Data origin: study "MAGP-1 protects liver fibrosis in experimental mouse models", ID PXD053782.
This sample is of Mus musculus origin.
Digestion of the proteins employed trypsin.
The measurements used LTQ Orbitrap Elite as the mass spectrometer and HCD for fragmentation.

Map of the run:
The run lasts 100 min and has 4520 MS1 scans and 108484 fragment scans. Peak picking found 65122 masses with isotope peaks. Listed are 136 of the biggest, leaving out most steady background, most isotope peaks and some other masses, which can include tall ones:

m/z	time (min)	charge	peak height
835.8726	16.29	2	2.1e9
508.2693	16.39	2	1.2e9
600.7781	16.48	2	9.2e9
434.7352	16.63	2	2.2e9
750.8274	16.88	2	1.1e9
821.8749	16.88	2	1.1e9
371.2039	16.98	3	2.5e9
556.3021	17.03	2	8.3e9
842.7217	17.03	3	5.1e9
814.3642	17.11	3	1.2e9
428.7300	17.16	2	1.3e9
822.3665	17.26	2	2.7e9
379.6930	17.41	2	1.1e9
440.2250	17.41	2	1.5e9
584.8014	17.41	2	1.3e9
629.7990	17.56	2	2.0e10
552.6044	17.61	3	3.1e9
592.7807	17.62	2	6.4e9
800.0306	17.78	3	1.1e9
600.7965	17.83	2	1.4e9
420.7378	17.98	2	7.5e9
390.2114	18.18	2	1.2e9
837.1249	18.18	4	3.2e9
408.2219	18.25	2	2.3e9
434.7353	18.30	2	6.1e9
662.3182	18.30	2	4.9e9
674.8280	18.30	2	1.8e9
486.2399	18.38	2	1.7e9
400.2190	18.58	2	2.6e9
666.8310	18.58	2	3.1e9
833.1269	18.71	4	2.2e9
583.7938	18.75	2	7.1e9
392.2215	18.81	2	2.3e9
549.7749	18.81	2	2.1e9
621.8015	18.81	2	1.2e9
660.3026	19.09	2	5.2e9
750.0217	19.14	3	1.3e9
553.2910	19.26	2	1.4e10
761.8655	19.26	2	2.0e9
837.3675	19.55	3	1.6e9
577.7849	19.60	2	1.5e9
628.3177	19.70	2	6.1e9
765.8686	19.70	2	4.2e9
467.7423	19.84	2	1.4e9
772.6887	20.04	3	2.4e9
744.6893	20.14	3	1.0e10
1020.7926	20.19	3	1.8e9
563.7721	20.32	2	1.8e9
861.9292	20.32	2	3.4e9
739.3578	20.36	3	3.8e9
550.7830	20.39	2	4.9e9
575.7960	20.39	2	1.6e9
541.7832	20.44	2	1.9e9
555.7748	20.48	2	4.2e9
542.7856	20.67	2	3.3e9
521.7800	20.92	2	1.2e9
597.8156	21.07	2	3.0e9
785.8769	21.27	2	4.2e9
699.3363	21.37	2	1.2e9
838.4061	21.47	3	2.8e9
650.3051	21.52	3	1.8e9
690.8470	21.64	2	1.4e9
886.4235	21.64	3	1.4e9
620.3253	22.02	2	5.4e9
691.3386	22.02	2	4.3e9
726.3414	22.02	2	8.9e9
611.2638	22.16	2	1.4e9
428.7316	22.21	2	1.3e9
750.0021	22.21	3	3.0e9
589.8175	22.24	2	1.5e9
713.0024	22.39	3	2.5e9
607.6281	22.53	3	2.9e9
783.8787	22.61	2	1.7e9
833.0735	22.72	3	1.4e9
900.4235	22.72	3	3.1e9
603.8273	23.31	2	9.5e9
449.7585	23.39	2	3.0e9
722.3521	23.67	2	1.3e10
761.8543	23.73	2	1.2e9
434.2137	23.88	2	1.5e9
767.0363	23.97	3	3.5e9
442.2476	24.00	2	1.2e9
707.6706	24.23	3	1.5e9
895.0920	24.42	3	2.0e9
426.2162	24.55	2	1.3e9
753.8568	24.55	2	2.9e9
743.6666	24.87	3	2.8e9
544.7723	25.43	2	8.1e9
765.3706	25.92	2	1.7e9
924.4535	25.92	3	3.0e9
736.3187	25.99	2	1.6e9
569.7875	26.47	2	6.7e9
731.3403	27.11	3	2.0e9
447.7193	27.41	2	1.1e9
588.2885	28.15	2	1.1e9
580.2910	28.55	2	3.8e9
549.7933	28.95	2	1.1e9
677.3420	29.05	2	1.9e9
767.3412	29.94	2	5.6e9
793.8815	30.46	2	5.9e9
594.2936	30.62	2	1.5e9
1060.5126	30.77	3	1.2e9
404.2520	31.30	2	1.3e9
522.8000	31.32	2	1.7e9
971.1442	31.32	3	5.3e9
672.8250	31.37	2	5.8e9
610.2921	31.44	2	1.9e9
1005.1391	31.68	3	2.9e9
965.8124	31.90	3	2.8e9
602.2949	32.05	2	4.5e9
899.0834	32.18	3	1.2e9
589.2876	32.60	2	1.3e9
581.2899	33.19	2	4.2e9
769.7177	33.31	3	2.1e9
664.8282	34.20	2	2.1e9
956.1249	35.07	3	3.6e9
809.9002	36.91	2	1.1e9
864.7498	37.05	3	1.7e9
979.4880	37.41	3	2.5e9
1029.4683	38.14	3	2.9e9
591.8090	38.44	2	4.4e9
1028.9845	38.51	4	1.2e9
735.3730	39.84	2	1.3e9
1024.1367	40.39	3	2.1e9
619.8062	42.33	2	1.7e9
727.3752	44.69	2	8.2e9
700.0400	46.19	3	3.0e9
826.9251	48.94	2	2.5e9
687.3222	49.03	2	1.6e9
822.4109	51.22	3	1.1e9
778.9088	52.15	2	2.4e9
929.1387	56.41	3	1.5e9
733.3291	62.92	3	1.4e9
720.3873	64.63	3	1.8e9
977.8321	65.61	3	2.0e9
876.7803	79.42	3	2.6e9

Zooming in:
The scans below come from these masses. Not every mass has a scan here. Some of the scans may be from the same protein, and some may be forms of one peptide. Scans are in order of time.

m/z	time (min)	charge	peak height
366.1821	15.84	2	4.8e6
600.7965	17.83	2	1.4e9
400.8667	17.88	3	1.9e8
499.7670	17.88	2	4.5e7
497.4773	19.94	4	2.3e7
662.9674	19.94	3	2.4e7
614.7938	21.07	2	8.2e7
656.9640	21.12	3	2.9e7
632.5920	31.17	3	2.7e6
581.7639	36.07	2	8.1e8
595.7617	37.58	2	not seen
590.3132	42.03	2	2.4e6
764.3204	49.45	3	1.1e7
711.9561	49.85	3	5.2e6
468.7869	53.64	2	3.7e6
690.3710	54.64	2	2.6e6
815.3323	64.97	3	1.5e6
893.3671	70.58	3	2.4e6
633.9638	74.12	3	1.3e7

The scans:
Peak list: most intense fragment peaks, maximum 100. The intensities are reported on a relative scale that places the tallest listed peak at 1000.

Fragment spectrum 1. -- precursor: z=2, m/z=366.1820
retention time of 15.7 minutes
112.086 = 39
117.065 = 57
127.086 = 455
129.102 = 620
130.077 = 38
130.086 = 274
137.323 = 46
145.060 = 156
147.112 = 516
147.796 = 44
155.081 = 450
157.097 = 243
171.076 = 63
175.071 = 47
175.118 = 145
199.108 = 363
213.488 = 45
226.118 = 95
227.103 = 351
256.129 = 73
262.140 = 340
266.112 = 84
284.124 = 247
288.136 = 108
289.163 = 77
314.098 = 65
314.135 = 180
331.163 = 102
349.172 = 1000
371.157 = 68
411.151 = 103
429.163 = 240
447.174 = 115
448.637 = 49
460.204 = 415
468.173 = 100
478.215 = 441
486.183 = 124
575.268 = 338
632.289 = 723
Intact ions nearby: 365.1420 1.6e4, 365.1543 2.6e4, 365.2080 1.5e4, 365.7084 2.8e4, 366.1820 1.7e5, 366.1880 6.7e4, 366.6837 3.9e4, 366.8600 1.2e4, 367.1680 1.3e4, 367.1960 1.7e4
Best hit: VGPESDK
Conf.: 0.99
Alternatives: none
Peaks accounted for:
int GP-CO	127.09
a2	129.10
y1-NH3	130.09
y1	147.11
int GP	155.08
b2	157.10
int PE-CO	199.11
int PE	227.10
y2	262.14
int GPE-H2O	266.11
int GPE	284.12
y5(2+)	288.14
int PES	314.14
y3-H2O	331.16
y3	349.17
int GPES	371.16
int PESD	429.16
y4-H2O	460.20
y4	478.22
y5	575.27
y6	632.29

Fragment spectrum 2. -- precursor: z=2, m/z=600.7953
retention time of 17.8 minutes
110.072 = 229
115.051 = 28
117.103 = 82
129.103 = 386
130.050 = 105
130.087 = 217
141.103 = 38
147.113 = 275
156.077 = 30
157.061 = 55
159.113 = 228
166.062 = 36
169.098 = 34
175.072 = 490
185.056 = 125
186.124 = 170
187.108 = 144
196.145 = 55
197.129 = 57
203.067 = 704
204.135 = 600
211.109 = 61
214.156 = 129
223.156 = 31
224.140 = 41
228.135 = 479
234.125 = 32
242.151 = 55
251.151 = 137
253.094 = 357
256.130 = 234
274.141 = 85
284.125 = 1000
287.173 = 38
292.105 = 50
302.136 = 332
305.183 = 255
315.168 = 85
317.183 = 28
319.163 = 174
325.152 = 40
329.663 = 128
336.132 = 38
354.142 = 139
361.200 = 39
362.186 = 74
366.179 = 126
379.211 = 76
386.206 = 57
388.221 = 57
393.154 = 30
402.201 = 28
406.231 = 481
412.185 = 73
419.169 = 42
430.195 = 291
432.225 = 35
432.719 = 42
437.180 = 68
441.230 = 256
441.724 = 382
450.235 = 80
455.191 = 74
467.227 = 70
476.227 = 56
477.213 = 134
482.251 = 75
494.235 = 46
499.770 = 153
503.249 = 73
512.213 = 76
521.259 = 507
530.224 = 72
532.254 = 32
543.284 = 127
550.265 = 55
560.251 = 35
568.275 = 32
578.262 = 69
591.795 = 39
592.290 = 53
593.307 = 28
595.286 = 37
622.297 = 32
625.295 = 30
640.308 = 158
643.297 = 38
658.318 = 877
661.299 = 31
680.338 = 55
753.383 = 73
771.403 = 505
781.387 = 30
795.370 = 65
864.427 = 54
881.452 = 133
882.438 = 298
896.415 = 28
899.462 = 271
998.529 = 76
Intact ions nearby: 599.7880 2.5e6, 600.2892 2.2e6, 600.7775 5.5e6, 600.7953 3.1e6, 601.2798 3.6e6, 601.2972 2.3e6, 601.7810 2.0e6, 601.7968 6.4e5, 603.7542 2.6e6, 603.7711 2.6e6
Best hit: DSVQIHDTTGK
Conf.: 0.99
Alternatives: none
Peaks accounted for:
immonium H	110.07
y1-H2O	129.10
y1-NH3	130.09
y1	147.11
a2	175.07
b2-H2O	185.06
y2-H2O	186.12
y2-NH3	187.11
b2	203.07
y2	204.14
int QI-CO	214.16
int IH-CO	223.16
int VQ	228.14
int QI	242.15
int IH	251.15
int HD	253.09
a3	274.14
b3-H2O	284.13
y3-H2O	287.17
b3	302.14
y3	305.18
int SVQ	315.17
y6(2+)	329.66
int HDT-H2O	336.13
int HDT	354.14
int IHD	366.18
int QIH	379.21
y7(2+)	386.21
y4-H2O	388.22
a4	402.20
y4	406.23
b4-H2O	412.19
b4	430.20
y8-H2O(2+)	441.23
y8-NH3(2+)	441.72
y8(2+)	450.24
int HDTT	455.19
int IHDT	467.23
int QIHD	494.24
y9(2+)	499.77
y5-H2O	503.25
y5	521.26
b5	543.28
prec-H2O(2+)	591.80
prec-NH3(2+)	592.29
y6-H2O	640.31
y6	658.32
b6	680.34
y7	771.40
b7	795.37
y8-H2O	881.45
y8-NH3	882.44
b8	896.42
y8	899.46
y9	998.53

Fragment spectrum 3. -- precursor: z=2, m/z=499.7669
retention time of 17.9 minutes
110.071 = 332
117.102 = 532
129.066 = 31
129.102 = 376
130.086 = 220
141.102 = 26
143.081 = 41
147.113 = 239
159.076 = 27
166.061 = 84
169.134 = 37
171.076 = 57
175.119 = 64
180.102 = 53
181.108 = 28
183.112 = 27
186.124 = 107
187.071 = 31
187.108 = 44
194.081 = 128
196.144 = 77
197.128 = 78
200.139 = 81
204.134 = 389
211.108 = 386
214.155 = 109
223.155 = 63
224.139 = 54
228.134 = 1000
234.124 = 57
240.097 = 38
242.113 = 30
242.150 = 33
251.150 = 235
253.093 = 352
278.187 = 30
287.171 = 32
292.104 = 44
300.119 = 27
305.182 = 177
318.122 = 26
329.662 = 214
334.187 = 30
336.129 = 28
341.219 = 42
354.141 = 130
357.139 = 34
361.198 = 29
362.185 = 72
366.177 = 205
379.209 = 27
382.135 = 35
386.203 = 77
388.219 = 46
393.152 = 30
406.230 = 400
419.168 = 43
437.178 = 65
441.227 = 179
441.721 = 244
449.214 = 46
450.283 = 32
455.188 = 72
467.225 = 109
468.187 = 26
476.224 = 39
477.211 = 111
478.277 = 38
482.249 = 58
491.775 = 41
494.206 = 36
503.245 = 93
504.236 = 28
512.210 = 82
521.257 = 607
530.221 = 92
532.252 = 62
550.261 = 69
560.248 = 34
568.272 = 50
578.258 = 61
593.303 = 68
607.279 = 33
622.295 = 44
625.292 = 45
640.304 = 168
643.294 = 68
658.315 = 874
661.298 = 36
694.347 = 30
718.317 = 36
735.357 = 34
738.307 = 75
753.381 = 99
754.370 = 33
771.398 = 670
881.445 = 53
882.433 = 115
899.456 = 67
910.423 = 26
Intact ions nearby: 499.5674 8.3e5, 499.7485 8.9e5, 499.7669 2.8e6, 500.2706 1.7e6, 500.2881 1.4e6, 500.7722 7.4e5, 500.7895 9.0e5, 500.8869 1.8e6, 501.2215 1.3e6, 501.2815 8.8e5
Against scan 2, the neutral mass is about 202.06 Da lighter. Shared peaks include that scan's y3, y4, y5, y6, y6(2+), y7, y7(2+) and y8. Moved by the same mass: scan 2's b4 to 228.13 (b2 here), b5 to 341.22 (b3 here), b6 to 478.28 (b4 here), b7 to 593.30 (b5 here), b8 to 694.35 (b6 here).
Best hit: VQIHDTTGK
Conf.: 0.99
Alternatives: none
Peaks accounted for:
immonium H	110.07
y1-H2O	129.10
y1-NH3	130.09
y1	147.11
int TG	159.08
y2-H2O	186.12
y2-NH3	187.11
a2	200.14
y2	204.13
b2-NH3	211.11
int QI-CO	214.16
int IH-CO	223.16
b2	228.13
int QI	242.15
int IH	251.15
int HD	253.09
y3-H2O	287.17
y3	305.18
y6(2+)	329.66
int HDT-H2O	336.13
b3	341.22
int HDT	354.14
int IHD	366.18
int QIH	379.21
y7(2+)	386.20
y4-H2O	388.22
y4	406.23
y8-H2O(2+)	441.23
y8-NH3(2+)	441.72
a4	450.28
int HDTT	455.19
int IHDT	467.23
b4	478.28
y5-H2O	503.25
y5	521.26
b5	593.30
y6-H2O	640.30
y6	658.32
b6	694.35
y7-H2O	753.38
y7-NH3	754.37
y7	771.40
y8-H2O	881.45
y8-NH3	882.43
y8	899.46

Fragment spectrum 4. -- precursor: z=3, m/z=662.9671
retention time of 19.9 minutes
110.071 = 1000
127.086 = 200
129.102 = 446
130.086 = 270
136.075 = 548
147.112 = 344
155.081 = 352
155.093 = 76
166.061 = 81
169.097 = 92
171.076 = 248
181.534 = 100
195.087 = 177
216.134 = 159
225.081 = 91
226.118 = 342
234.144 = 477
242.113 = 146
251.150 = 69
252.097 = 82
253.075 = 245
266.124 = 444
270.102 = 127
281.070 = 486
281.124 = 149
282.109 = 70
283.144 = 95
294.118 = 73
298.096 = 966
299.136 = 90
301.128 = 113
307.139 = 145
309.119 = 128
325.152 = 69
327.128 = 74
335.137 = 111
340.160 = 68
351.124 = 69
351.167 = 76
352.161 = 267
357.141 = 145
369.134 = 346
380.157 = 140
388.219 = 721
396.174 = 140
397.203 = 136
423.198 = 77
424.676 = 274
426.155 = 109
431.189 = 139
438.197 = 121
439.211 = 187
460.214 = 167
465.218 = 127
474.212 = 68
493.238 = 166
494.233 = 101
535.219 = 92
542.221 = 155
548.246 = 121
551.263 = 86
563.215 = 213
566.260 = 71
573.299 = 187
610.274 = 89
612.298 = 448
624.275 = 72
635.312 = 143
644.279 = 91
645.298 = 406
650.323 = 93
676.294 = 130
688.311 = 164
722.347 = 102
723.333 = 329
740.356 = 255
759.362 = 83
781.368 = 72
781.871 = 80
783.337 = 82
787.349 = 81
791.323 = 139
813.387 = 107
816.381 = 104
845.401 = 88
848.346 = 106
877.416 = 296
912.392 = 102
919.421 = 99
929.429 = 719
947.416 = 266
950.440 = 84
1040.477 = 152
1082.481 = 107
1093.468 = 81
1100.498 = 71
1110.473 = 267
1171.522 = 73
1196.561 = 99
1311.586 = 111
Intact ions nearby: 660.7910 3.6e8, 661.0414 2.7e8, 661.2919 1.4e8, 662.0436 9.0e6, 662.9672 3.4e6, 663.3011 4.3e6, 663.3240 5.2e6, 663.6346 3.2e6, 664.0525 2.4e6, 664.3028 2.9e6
Best hit: C(cam)HAGHLN(deam)GVYHQGGTYSK
Conf.: 0.99
Alternatives: none
Peaks accounted for:
immonium H	110.07
y1-H2O	129.10
y1-NH3	130.09
immonium Y	136.08
y1	147.11
int GH	195.09
y2-H2O	216.13
y2	234.14
int HL	251.15
int HQ	266.12
a2	270.10
b5(2+)	282.11
b2	298.10
int YH	301.13
b3-H2O	351.12
b3	369.13
y3	397.20
int GHLN(deam)	423.20
b8(2+)	424.68
b4	426.16
y8(2+)	439.21
b9(2+)	474.21
a5	535.22
b5	563.22
y6	612.30
b11(2+)	624.28
b6	676.29
y7-H2O	722.35
y7-NH3	723.33
y7	740.36
y14(2+)	781.37
y14(2+) M+1	781.87
b7	791.32
y16(2+)	845.40
b8	848.35
y8	877.42
b17-NH3(2+)	912.39
a9	919.42
b9	947.42
y9	1040.48
a10	1082.48
b10	1110.47
y11	1196.56
y12	1311.59

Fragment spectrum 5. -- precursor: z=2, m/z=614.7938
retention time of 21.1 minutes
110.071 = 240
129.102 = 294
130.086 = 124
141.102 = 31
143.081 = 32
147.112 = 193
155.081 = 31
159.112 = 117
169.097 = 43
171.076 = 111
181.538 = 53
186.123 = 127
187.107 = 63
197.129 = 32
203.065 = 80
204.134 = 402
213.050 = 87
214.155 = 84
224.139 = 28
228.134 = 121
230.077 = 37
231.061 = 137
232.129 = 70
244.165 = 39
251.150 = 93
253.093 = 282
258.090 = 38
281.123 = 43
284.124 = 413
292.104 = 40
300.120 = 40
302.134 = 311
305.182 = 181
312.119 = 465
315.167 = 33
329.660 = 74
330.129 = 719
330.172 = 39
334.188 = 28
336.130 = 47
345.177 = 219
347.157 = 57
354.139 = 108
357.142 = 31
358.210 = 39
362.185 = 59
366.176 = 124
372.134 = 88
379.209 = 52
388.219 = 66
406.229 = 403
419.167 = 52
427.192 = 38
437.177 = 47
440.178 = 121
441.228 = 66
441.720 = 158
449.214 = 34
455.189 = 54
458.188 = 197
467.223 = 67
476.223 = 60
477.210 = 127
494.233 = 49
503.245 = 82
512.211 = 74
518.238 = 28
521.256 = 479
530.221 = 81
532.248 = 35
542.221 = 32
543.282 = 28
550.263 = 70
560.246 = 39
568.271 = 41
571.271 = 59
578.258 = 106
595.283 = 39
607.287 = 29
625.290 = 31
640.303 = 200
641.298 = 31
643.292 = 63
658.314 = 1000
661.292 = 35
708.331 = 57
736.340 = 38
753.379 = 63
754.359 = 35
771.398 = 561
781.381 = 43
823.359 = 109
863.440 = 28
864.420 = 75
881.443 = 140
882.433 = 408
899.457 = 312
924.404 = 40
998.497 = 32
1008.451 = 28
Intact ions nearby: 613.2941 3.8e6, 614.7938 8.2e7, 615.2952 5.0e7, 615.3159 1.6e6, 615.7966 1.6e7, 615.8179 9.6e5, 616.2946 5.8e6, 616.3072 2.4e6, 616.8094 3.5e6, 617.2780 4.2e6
Against scan 2, this peptide measures about 28.00 Da heavier. The peaks in common include scan 2's y2, y3, y4, y5, y6, y6(2+), y7 and y8. Moved by the same mass: scan 2's b2 to 231.06, b3 to 330.13, b4 to 458.19, b5 to 571.27, b6 to 708.33.
Best hit: (fo)-DSVQIHDTTGK
Conf.: 0.90
Alternatives: none
Peaks accounted for:
immonium H	110.07
y1-H2O	129.10
y1-NH3	130.09
y1	147.11
y2-H2O	186.12
y2-NH3	187.11
a2	203.07
y2	204.13
b2-H2O	213.05
int VQ	228.13
b2	231.06
int IH	251.15
int HD	253.09
a3	302.13
y3	305.18
b3-H2O	312.12
int SVQ	315.17
y6(2+)	329.66
b3	330.13
int HDT-H2O	336.13
int HDT	354.14
int IHD	366.18
int QIH	379.21
y4-H2O	388.22
y4	406.23
b4-H2O	440.18
y8-H2O(2+)	441.23
y8-NH3(2+)	441.72
int HDTT	455.19
b4	458.19
int IHDT	467.22
int QIHD	494.23
y5-H2O	503.25
y5	521.26
y10(2+)	543.28
b5	571.27
y6-H2O	640.30
y6	658.31
b6	708.33
y7	771.40
b7	823.36
y8-H2O	881.44
y8-NH3	882.43
y8	899.46
b8	924.40

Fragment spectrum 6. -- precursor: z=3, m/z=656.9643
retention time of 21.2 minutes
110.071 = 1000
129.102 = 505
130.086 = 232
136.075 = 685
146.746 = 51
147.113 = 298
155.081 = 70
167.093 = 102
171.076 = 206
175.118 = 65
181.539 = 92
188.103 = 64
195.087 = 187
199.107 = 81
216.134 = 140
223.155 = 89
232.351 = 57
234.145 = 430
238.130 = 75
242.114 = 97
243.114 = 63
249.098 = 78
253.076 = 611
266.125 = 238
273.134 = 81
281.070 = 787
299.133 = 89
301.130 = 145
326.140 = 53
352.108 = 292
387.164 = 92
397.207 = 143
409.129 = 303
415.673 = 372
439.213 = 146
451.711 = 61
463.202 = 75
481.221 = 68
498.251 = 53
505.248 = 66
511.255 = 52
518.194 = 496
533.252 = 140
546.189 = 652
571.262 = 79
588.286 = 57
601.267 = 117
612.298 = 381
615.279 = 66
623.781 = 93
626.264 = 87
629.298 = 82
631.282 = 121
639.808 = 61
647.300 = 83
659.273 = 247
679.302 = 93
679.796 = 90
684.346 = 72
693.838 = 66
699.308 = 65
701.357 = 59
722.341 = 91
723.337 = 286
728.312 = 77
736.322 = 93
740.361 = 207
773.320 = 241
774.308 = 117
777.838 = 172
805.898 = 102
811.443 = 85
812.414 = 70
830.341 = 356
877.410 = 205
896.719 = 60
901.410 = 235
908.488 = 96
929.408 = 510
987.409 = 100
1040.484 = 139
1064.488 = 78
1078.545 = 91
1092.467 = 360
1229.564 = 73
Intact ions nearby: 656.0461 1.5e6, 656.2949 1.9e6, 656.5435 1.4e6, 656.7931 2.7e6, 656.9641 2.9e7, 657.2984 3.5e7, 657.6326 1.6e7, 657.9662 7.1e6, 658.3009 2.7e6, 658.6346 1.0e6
Against scan 4, this peptide measures about 18.01 Da lighter. Recurring here: scan 4's y1, y2, y3, y6, y7, y8, y8(2+) and y9. Moved by the same mass, divided by the ion's charge: scan 4's b7 to 773.32, b8 to 830.34, b8(2+) to 415.67, b9 to 929.41, b10 to 1092.47.
Best hit: C(pyrocam)HAGHLNGVYHQGGTYSK
Conf.: 0.75
Alternatives: none
Peaks accounted for:
immonium H	110.07
y1-H2O	129.10
y1-NH3	130.09
immonium Y	136.08
y1	147.11
int GH-CO	167.09
int GH	195.09
y3(2+)	199.11
y2-H2O	216.13
y2	234.15
int HQ-CO	238.13
a2	253.08
int HQ	266.13
int YH-CO	273.13
b2	281.07
int YH	301.13
b3	352.11
b7(2+)	387.16
y3	397.21
b4	409.13
b8(2+)	415.67
y8(2+)	439.21
y4-NH3	481.22
y4	498.25
a5	518.19
b5	546.19
y6	612.30
b11(2+)	615.28
a6	631.28
y12-NH3(2+)	647.30
b6	659.27
b12(2+)	679.30
y7-H2O	722.34
y7-NH3	723.34
b14(2+)	736.32
y7	740.36
b7	773.32
b15-H2O(2+)	777.84
b8	830.34
y8	877.41
a9	901.41
b9	929.41
y9	1040.48
b10	1092.47

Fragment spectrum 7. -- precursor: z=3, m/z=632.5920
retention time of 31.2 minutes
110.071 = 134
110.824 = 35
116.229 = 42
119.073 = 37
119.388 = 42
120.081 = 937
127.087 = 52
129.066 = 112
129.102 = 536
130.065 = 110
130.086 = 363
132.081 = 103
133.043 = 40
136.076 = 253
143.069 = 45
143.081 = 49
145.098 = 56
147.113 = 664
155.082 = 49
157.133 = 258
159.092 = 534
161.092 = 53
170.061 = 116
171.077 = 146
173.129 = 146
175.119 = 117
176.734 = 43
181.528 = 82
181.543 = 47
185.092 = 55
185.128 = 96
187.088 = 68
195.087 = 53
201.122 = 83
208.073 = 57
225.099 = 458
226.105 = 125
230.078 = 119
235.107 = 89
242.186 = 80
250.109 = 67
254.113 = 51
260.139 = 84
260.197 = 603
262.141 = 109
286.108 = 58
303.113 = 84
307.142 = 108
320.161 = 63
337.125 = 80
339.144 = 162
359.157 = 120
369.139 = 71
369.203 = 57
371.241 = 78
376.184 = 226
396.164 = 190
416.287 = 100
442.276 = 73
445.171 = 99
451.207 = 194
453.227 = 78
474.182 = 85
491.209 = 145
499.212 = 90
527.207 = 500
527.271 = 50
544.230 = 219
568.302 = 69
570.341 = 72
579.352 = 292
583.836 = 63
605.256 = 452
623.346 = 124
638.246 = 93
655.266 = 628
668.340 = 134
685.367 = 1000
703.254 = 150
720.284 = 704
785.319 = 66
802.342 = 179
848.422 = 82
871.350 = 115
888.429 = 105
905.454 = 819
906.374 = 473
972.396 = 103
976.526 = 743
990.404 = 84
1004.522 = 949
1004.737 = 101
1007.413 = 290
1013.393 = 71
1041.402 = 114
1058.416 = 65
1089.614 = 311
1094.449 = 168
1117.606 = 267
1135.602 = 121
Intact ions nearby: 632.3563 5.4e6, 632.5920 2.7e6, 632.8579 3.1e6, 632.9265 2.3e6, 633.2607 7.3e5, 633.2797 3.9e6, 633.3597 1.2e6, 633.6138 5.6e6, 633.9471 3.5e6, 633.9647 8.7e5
Best hit: SHNGMQFSTWDNDNDK
Conf.: 0.99
Alternatives: none
Peaks accounted for:
immonium H	110.07
immonium F	120.08
y1-H2O	129.10
y1-NH3	130.09
y1	147.11
immonium W	159.09
b2	225.10
int DN	230.08
y2	262.14
int NGM	303.11
b3	339.14
y3-NH3	359.16
y3	376.18
b4	396.16
y7-NH3(2+)	445.17
y4-NH3	474.18
y4	491.21
a5	499.21
b5	527.21
y5	605.26
b6-NH3	638.25
b6	655.27
y6-NH3	703.25
y6	720.28
b7-NH3	785.32
b7	802.34
b8-H2O	871.35
y7	906.37
b9-H2O	972.40
b9	990.40
y8	1007.41
y9	1094.45

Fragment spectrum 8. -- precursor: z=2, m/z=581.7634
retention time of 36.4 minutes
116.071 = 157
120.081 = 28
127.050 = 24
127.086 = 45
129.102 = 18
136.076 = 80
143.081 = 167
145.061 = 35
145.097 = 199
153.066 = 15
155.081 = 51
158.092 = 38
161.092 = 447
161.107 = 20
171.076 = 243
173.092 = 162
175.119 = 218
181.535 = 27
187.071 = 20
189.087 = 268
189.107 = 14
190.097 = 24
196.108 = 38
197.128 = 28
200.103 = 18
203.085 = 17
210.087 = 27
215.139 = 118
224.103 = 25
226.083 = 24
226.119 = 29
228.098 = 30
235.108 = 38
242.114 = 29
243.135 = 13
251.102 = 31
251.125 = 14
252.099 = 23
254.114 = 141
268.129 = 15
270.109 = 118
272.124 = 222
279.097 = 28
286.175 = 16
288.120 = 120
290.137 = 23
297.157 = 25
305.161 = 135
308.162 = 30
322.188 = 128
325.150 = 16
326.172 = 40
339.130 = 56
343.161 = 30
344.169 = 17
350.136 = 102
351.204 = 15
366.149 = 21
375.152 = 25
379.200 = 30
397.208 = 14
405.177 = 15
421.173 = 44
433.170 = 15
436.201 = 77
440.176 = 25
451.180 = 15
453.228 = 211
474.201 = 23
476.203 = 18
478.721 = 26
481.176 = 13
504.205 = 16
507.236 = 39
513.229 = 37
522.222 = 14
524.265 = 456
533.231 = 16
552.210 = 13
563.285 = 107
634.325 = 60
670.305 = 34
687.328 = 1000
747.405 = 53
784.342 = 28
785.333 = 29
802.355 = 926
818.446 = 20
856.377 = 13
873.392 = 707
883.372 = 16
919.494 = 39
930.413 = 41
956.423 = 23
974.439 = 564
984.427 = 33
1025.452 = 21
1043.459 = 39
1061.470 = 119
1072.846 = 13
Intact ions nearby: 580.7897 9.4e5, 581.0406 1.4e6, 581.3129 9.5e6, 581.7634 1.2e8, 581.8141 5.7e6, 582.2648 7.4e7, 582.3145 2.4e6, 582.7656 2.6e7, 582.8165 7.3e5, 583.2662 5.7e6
Best hit: TSTADYAMFR
Conf.: 0.99
Alternatives: none
Peaks accounted for:
immonium F	120.08
immonium Y	136.08
int TA-CO	145.10
int TA-H2O	155.08
y1-NH3	158.09
a2	161.09
b2-H2O	171.08
int TA	173.09
y1	175.12
int AD	187.07
b2	189.09
int AM	203.09
int YA	235.11
int DY-CO	251.10
int TAD-H2O	270.11
b3-H2O	272.12
int DY	279.10
int TAD	288.12
b3	290.14
y2-NH3	305.16
y2	322.19
b4-H2O	343.16
y5(2+)	344.17
int ADY	350.14
int YAM	366.15
int STAD	375.15
int ADYA	421.17
y3-NH3	436.20
int TADY	451.18
y3	453.23
b5	476.20
y8-H2O(2+)	478.72
int DYAM	481.18
y4-NH3	507.24
y4	524.27
y5-NH3	670.31
y5	687.33
y6-H2O	784.34
y6-NH3	785.33
y6	802.36
y7	873.39
y8-H2O	956.42
y8	974.44
y9-H2O	1043.46
y9	1061.47
Further peaks fit a co-eluting peptide: EITALAPSTMK (2+), giving b2 243.14, y3 379.20, y5 563.29, y6 634.33, y7 747.41, y8 818.45, y9 919.49

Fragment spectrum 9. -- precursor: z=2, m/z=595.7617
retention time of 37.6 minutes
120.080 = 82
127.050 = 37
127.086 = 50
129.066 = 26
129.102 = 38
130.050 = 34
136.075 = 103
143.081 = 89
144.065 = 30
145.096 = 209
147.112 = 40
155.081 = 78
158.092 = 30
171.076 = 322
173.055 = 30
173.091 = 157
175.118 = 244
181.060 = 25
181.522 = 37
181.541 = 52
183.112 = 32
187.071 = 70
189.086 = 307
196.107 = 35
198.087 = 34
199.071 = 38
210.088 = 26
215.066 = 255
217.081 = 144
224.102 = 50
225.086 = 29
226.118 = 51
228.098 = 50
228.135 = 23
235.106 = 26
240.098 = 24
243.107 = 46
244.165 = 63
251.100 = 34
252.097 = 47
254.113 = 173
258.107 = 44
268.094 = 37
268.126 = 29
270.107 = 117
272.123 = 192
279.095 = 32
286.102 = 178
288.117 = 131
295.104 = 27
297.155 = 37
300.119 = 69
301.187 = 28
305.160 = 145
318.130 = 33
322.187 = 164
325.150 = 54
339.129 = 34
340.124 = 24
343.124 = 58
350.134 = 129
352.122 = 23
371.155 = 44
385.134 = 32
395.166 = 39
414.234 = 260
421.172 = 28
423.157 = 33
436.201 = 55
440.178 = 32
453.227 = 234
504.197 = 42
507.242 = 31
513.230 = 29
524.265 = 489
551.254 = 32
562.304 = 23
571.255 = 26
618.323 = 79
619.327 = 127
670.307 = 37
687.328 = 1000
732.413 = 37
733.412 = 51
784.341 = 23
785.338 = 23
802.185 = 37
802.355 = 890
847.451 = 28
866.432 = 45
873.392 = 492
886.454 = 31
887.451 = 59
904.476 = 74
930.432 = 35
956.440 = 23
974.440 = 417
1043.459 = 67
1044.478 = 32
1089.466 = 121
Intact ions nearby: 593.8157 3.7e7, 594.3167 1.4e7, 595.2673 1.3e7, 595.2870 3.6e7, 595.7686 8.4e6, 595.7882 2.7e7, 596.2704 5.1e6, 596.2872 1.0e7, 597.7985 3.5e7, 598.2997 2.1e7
Relative to scan 8, the neutral mass is about 28.00 Da heavier. Shared peaks include that scan's y1, y2, y3, y4, y5, y6, y7 and y8. Shifted by that mass: that scan's b2 to 217.08, b3 to 318.13, b5 to 504.20.
Best hit: (fo)-TSTADYAMFR
Conf.: 0.55
Alternatives: TS(fo)TADYAMFR, probability 0.30
Peaks accounted for (best match):
immonium F	120.08
b1	130.05
immonium Y	136.08
int TA-CO	145.10
int TA-H2O	155.08
y1-NH3	158.09
int TA	173.09
y1	175.12
int AD	187.07
a2	189.09
b2-H2O	199.07
b2	217.08
int YA	235.11
int TAD-H2O	270.11
int TAD	288.12
b3-H2O	300.12
y2-NH3	305.16
b3	318.13
y2	322.19
int ADY	350.13
b4-H2O	371.16
int ADYA	421.17
y3-NH3	436.20
y3	453.23
b5	504.20
y4-NH3	507.24
y4	524.27
y5-NH3	670.31
y5	687.33
y6-H2O	784.34
y6-H2O M+1	785.34
y6	802.36
y7	873.39
y8	974.44
y9-H2O	1043.46

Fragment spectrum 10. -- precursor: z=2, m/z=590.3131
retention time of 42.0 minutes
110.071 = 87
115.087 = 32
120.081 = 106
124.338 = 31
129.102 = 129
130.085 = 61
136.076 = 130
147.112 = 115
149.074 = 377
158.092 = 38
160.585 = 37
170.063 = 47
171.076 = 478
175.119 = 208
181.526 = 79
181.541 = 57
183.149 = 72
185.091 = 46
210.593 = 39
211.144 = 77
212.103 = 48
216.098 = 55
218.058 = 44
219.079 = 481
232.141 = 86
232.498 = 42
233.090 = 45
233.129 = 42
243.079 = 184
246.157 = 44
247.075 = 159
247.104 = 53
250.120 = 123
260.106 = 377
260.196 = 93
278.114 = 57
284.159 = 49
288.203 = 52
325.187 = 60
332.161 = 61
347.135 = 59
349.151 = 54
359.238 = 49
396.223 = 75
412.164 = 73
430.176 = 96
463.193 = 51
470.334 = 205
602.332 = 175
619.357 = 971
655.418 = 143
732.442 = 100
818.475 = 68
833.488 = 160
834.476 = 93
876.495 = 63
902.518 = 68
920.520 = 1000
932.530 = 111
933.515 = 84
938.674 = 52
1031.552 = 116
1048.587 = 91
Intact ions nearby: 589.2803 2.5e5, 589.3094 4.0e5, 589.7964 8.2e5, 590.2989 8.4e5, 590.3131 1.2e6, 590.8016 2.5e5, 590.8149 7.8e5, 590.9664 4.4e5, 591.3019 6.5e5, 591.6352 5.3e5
Best hit: MQSTIPYALR
Conf.: 0.99
Alternatives: none
Peaks accounted for:
immonium Y	136.08
y1-NH3	158.09
y1	175.12
int IP-CO	183.15
int IP	211.14
int QS	216.10
b2-NH3	243.08
b2	260.11
y2	288.20
int PYA	332.16
b3	347.14
y3	359.24
b4-H2O	430.18
y5-NH3	602.33
y5	619.36
y6	732.44
y7	833.49
y8-H2O	902.52
y8	920.52
y9-NH3	1031.55
y9	1048.59

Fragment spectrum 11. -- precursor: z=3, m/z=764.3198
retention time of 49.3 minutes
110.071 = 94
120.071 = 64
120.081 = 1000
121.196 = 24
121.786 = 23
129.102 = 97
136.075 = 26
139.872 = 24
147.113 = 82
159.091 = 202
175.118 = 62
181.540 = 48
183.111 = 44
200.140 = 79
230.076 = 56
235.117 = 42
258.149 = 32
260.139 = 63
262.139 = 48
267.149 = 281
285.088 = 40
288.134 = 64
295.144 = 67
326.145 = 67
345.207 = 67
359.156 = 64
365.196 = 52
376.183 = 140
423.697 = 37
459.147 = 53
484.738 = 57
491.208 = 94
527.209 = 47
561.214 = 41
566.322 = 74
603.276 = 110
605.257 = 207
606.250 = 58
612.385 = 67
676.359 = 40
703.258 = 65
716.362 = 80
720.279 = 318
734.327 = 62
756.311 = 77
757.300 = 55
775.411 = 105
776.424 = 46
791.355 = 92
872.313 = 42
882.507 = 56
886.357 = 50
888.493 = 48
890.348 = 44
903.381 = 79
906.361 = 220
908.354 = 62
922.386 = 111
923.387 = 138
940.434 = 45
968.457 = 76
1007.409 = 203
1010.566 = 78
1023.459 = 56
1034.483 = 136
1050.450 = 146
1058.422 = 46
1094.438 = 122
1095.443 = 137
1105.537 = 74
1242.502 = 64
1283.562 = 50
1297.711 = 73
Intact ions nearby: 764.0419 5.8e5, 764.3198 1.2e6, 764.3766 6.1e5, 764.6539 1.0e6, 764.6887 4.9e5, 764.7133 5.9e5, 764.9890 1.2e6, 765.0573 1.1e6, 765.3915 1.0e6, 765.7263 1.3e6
Relative to scan 7, this peptide measures about 395.18 Da heavier. Shared peaks include that scan's y2, y3, y4, y5, y6, y7, y8 and y9. Moved by the same mass: that scan's b3 to 734.33 (b6 here), b4 to 791.36 (b7 here), b5 to 922.39 (b8 here), b6 to 1050.45 (b9 here).
Best hit: FFTSHNGMQFSTWDNDNDK
Conf.: 0.99
Alternatives: none
Peaks accounted for:
immonium H	110.07
immonium F	120.08
y1-H2O	129.10
y1	147.11
immonium W	159.09
int DN	230.08
int TW-CO	260.14
y2	262.14
a2	267.15
int TW	288.13
b2	295.14
int TSH	326.15
y3-NH3	359.16
y3	376.18
int DNDN	459.15
y4	491.21
y5	605.26
y6-NH3	703.26
y6	720.28
b6	734.33
b7	791.36
y7	906.36
b8	922.39
y8	1007.41
b9	1050.45
y9	1094.44
y9 M+1	1095.44

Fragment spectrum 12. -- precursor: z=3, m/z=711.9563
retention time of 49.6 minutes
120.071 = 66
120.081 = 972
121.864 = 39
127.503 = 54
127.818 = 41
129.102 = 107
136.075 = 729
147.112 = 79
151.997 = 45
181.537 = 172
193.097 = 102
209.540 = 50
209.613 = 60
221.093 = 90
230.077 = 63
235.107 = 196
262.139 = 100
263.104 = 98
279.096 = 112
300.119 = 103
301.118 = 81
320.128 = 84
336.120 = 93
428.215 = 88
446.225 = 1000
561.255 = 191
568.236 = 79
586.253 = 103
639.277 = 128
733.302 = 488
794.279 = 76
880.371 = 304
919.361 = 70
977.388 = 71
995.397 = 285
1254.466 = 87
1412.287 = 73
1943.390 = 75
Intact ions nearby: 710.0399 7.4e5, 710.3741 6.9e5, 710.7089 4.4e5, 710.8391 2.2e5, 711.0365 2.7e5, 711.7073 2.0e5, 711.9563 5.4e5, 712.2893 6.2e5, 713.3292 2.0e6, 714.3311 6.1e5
Best hit: IGGDAGDAFDGYDFGDDPSDK
Conf.: 0.90
Alternatives: none
Peaks accounted for:
immonium F	120.08
y1-H2O	129.10
immonium Y	136.08
y1	147.11
int GY-CO	193.10
int GY	221.09
int GGD	230.08
int FD-CO	235.11
y2	262.14
int FD	263.10
int YD	279.10
int DPS	300.12
int DGY	336.12
y4-H2O	428.22
y4	446.23
y5	561.26
b7-H2O	568.24
b7	586.25
b8-H2O	639.28
y7	733.30
y8	880.37
b10	919.36
y9-H2O	977.39
y9	995.40

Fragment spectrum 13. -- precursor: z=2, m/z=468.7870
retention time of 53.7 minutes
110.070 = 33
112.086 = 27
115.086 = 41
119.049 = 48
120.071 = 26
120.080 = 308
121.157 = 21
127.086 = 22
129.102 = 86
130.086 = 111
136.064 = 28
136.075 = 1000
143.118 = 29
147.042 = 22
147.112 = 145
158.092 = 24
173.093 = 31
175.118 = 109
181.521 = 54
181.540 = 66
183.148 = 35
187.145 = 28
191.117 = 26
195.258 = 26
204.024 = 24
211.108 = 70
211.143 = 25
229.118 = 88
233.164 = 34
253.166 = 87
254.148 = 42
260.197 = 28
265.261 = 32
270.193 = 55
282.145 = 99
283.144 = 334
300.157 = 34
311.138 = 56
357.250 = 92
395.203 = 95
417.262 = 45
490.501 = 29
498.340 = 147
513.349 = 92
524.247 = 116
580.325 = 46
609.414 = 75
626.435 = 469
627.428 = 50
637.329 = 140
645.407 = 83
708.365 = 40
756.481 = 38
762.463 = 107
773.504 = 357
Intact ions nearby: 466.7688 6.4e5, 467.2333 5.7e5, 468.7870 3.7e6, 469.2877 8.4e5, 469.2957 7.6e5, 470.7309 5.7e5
Best hit: YFIRPLK
Conf.: 0.99
Alternatives: none
Peaks accounted for:
immonium R-NH3	112.09
immonium F	120.08
y1-H2O	129.10
y1-NH3	130.09
immonium Y	136.08
y1	147.11
int PL-CO	183.15
int PL	211.14
y2	260.20
int IR	270.19
a2	283.14
b2	311.14
y3	357.25
int FIR	417.26
y4	513.35
b4	580.33
y5-NH3	609.41
y5	626.44
y6-NH3	756.48
y6	773.50

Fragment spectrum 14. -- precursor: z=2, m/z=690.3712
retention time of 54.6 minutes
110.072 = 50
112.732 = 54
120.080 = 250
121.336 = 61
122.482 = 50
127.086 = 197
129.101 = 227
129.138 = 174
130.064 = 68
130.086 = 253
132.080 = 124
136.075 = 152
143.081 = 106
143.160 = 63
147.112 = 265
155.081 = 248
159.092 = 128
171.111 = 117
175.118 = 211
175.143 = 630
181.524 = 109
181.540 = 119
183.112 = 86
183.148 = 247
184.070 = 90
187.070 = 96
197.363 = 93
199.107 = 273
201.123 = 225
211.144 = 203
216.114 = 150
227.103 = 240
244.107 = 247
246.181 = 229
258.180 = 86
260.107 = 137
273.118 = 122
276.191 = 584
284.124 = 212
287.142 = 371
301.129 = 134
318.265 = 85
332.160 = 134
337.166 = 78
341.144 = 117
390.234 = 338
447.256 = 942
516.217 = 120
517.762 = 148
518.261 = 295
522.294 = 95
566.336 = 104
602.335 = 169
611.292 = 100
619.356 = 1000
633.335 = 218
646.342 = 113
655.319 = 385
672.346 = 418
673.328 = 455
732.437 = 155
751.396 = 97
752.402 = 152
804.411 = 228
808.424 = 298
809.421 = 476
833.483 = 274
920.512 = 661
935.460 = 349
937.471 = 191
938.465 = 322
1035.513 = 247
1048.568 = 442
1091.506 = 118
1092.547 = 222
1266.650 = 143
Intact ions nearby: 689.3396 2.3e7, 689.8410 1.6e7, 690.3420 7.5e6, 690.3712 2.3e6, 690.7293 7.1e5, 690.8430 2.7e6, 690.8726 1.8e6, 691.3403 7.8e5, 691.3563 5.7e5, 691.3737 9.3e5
Compared with scan 10, this peptide measures about 200.12 Da heavier. Shared peaks include scan 10's y1, y5, y6, y7, y8 and y9.
Best hit: ISMQSTIPYALR
Conf.: 0.99
Alternatives: none
Peaks accounted for:
immonium Y	136.08
y1	175.12
b2-H2O	183.11
b2	201.12
b3	332.16
y4	522.29
y5-NH3	602.34
y5	619.36
y6	732.44
y7	833.48
y8	920.51
y9	1048.57
b10	1092.55
y11	1266.65

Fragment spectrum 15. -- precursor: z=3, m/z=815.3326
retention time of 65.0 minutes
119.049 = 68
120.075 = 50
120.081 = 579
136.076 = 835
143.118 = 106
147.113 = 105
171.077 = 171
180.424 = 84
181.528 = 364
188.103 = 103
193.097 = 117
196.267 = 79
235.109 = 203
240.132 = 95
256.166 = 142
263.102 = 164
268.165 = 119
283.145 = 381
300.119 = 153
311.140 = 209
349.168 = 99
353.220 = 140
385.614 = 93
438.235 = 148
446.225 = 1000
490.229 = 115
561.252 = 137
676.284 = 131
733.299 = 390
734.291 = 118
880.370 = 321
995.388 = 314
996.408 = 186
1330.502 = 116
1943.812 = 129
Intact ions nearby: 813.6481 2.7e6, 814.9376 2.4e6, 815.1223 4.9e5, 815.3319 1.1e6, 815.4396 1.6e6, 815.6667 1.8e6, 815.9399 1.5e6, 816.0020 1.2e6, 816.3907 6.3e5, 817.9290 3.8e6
Against scan 12, this peptide measures about 310.13 Da heavier. Shared peaks include scan 12's y1, y4, y5, y7, y8 and y9.
Best hit: YFIGGDAGDAFDGYDFGDDPSDK
Conf.: 0.90
Alternatives: none
Peaks accounted for:
immonium F	120.08
immonium Y	136.08
y1	147.11
int FD-CO	235.11
int FD	263.10
a2	283.15
int DPS	300.12
b2	311.14
y3	349.17
y4	446.23
y5	561.25
y6	676.28
y7	733.30
y8	880.37
y9	995.39
y12	1330.50

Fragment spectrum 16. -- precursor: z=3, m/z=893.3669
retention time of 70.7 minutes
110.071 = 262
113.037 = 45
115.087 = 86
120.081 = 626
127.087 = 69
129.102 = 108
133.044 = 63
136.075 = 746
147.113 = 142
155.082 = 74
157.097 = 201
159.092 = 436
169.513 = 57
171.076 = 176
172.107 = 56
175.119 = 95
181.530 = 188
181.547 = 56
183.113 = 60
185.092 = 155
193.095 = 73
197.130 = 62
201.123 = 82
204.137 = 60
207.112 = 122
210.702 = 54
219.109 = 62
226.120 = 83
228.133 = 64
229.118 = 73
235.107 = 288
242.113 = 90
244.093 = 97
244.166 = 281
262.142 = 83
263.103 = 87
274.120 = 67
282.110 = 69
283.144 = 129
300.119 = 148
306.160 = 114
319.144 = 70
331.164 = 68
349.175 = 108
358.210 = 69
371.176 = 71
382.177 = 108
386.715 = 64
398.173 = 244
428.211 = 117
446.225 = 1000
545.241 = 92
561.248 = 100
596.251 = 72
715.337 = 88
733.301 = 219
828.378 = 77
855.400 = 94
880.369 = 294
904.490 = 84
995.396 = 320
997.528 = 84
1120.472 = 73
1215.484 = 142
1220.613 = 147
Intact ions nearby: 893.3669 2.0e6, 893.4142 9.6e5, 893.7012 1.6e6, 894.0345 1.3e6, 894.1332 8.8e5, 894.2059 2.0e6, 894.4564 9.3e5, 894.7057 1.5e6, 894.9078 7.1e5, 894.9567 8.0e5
Compared with scan 15, this peptide measures about 234.10 Da heavier. Shared peaks include that scan's y1, y3, y4, y5, y7, y8 and y9. Moved by the same mass: that scan's b2 to 545.24 (b4 here).
Best hit: YAYFIGGDAGDAFDGYDFGDDPSDK
Conf.: 0.99
Alternatives: none
Peaks accounted for:
immonium F	120.08
y1-H2O	129.10
immonium Y	136.08
y1	147.11
int PS-CO	157.10
int PS	185.09
a2	207.11
int IGG	228.13
b2	235.11
int GDA	244.09
y2	262.14
int FD	263.10
int DPS-H2O	282.11
int DPS	300.12
y3-H2O	331.16
y3	349.18
int AYF	382.18
b3	398.17
y4-H2O	428.21
y4	446.23
b4	545.24
y5	561.25
b6	715.34
y7	733.30
y8	880.37
y9	995.40
y11	1215.48

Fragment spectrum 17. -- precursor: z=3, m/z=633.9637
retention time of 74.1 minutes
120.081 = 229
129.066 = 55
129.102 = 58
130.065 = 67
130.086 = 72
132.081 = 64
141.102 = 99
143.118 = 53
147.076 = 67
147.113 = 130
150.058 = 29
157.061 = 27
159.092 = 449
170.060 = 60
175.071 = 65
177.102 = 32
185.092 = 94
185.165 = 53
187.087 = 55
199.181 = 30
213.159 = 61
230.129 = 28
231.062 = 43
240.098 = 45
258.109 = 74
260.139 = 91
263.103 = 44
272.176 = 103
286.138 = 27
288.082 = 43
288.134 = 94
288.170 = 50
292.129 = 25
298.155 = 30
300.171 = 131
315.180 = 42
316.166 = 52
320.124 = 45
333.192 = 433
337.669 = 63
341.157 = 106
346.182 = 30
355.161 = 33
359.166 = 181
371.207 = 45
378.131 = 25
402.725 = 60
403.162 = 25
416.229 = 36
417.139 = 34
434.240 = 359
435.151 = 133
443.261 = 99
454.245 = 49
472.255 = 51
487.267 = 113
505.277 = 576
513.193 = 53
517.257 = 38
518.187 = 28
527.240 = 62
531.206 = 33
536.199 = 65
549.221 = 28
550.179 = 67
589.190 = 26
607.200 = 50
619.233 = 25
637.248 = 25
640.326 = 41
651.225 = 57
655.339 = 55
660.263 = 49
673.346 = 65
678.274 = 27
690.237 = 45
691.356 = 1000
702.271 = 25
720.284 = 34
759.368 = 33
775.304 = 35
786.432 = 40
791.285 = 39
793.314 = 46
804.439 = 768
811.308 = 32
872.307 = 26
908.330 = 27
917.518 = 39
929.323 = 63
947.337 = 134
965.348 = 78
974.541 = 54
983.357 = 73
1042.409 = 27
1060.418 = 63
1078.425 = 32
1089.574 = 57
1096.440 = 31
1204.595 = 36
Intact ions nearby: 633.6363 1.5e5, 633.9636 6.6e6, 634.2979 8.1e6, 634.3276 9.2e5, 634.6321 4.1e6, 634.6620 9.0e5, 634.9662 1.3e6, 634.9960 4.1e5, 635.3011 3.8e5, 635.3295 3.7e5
Best hit: SSTTN(deam)GFDDGIIWATWK
Conf.: 0.95
Alternatives: none
Peaks accounted for:
immonium F	120.08
y1-H2O	129.10
y1-NH3	130.09
a2	147.08
y1	147.11
b2-H2O	157.06
immonium W	159.09
b2	175.07
int DD	231.06
b3-H2O	258.11
int TW-CO	260.14
int FD	263.10
int IW-CO	272.18
int DGI	286.14
int DDG	288.08
int TW	288.13
int IW	300.17
y2-H2O	315.18
y2-NH3	316.17
int N(deam)GF	320.12
y2	333.19
y5-NH3(2+)	337.67
y5(2+)	346.18
int IWA	371.21
int FDD	378.13
y6(2+)	402.73
y3-H2O	416.23
y3	434.24
int N(deam)GFD	435.15
int IWAT	472.26
y4-H2O	487.27
y4	505.28
b6-H2O	531.21
b6	549.22
y5-H2O	673.35
b7-H2O	678.27
y5	691.36
y6-H2O	786.43
y6	804.44
b8	811.31
b9-H2O	908.33
y7	917.52
b10-H2O	965.35
y8	974.54
b10	983.36
b11-H2O	1078.43
y9	1089.57
b11	1096.44
y10	1204.60

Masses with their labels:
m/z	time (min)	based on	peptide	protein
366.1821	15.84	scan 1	VGPESDK	Fgg
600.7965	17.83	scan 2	DSVQIHDTTGK	Fgg
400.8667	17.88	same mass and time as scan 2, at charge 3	DSVQIHDTTGK	Fgg
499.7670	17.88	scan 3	VQIHDTTGK	Fgg
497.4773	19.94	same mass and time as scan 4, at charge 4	C(cam)HAGHLN(deam)GVYHQGGTYSK	Fgg
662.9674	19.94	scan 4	C(cam)HAGHLN(deam)GVYHQGGTYSK	Fgg
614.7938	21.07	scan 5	(fo)-DSVQIHDTTGK	Fgg
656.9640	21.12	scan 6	C(pyrocam)HAGHLNGVYHQGGTYSK (uncertain)	Fgg, if the peptide is right
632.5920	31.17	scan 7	SHNGMQFSTWDNDNDK	Fgg
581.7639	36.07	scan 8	TSTADYAMFR	Fgg
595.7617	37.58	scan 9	(fo)-TSTADYAMFR (site uncertain)	Fgg
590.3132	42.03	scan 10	MQSTIPYALR	Fgg
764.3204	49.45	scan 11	FFTSHNGMQFSTWDNDNDK	Fgg
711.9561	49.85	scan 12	IGGDAGDAFDGYDFGDDPSDK	Fgg
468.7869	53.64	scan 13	YFIRPLK	Fgg
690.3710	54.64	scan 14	ISMQSTIPYALR	Fgg
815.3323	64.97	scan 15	YFIGGDAGDAFDGYDFGDDPSDK	Fgg
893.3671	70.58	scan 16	YAYFIGGDAGDAFDGYDFGDDPSDK	Fgg
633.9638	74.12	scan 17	SSTTN(deam)GFDDGIIWATWK	Fgg

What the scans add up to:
- Scans 1, 2, 3, 4, 5, 7, 8, 9, 10, 11, 12, 13, 14, 15, 16 and 17: 14 peptides of Fibrinogen gamma chain (Fgg, Q8VCM7). These scans cover residues 166-176, 192-198, 261-272, 282-298, 303-346 and 364-398 of its 436 residues. Scan 6 may belong here too.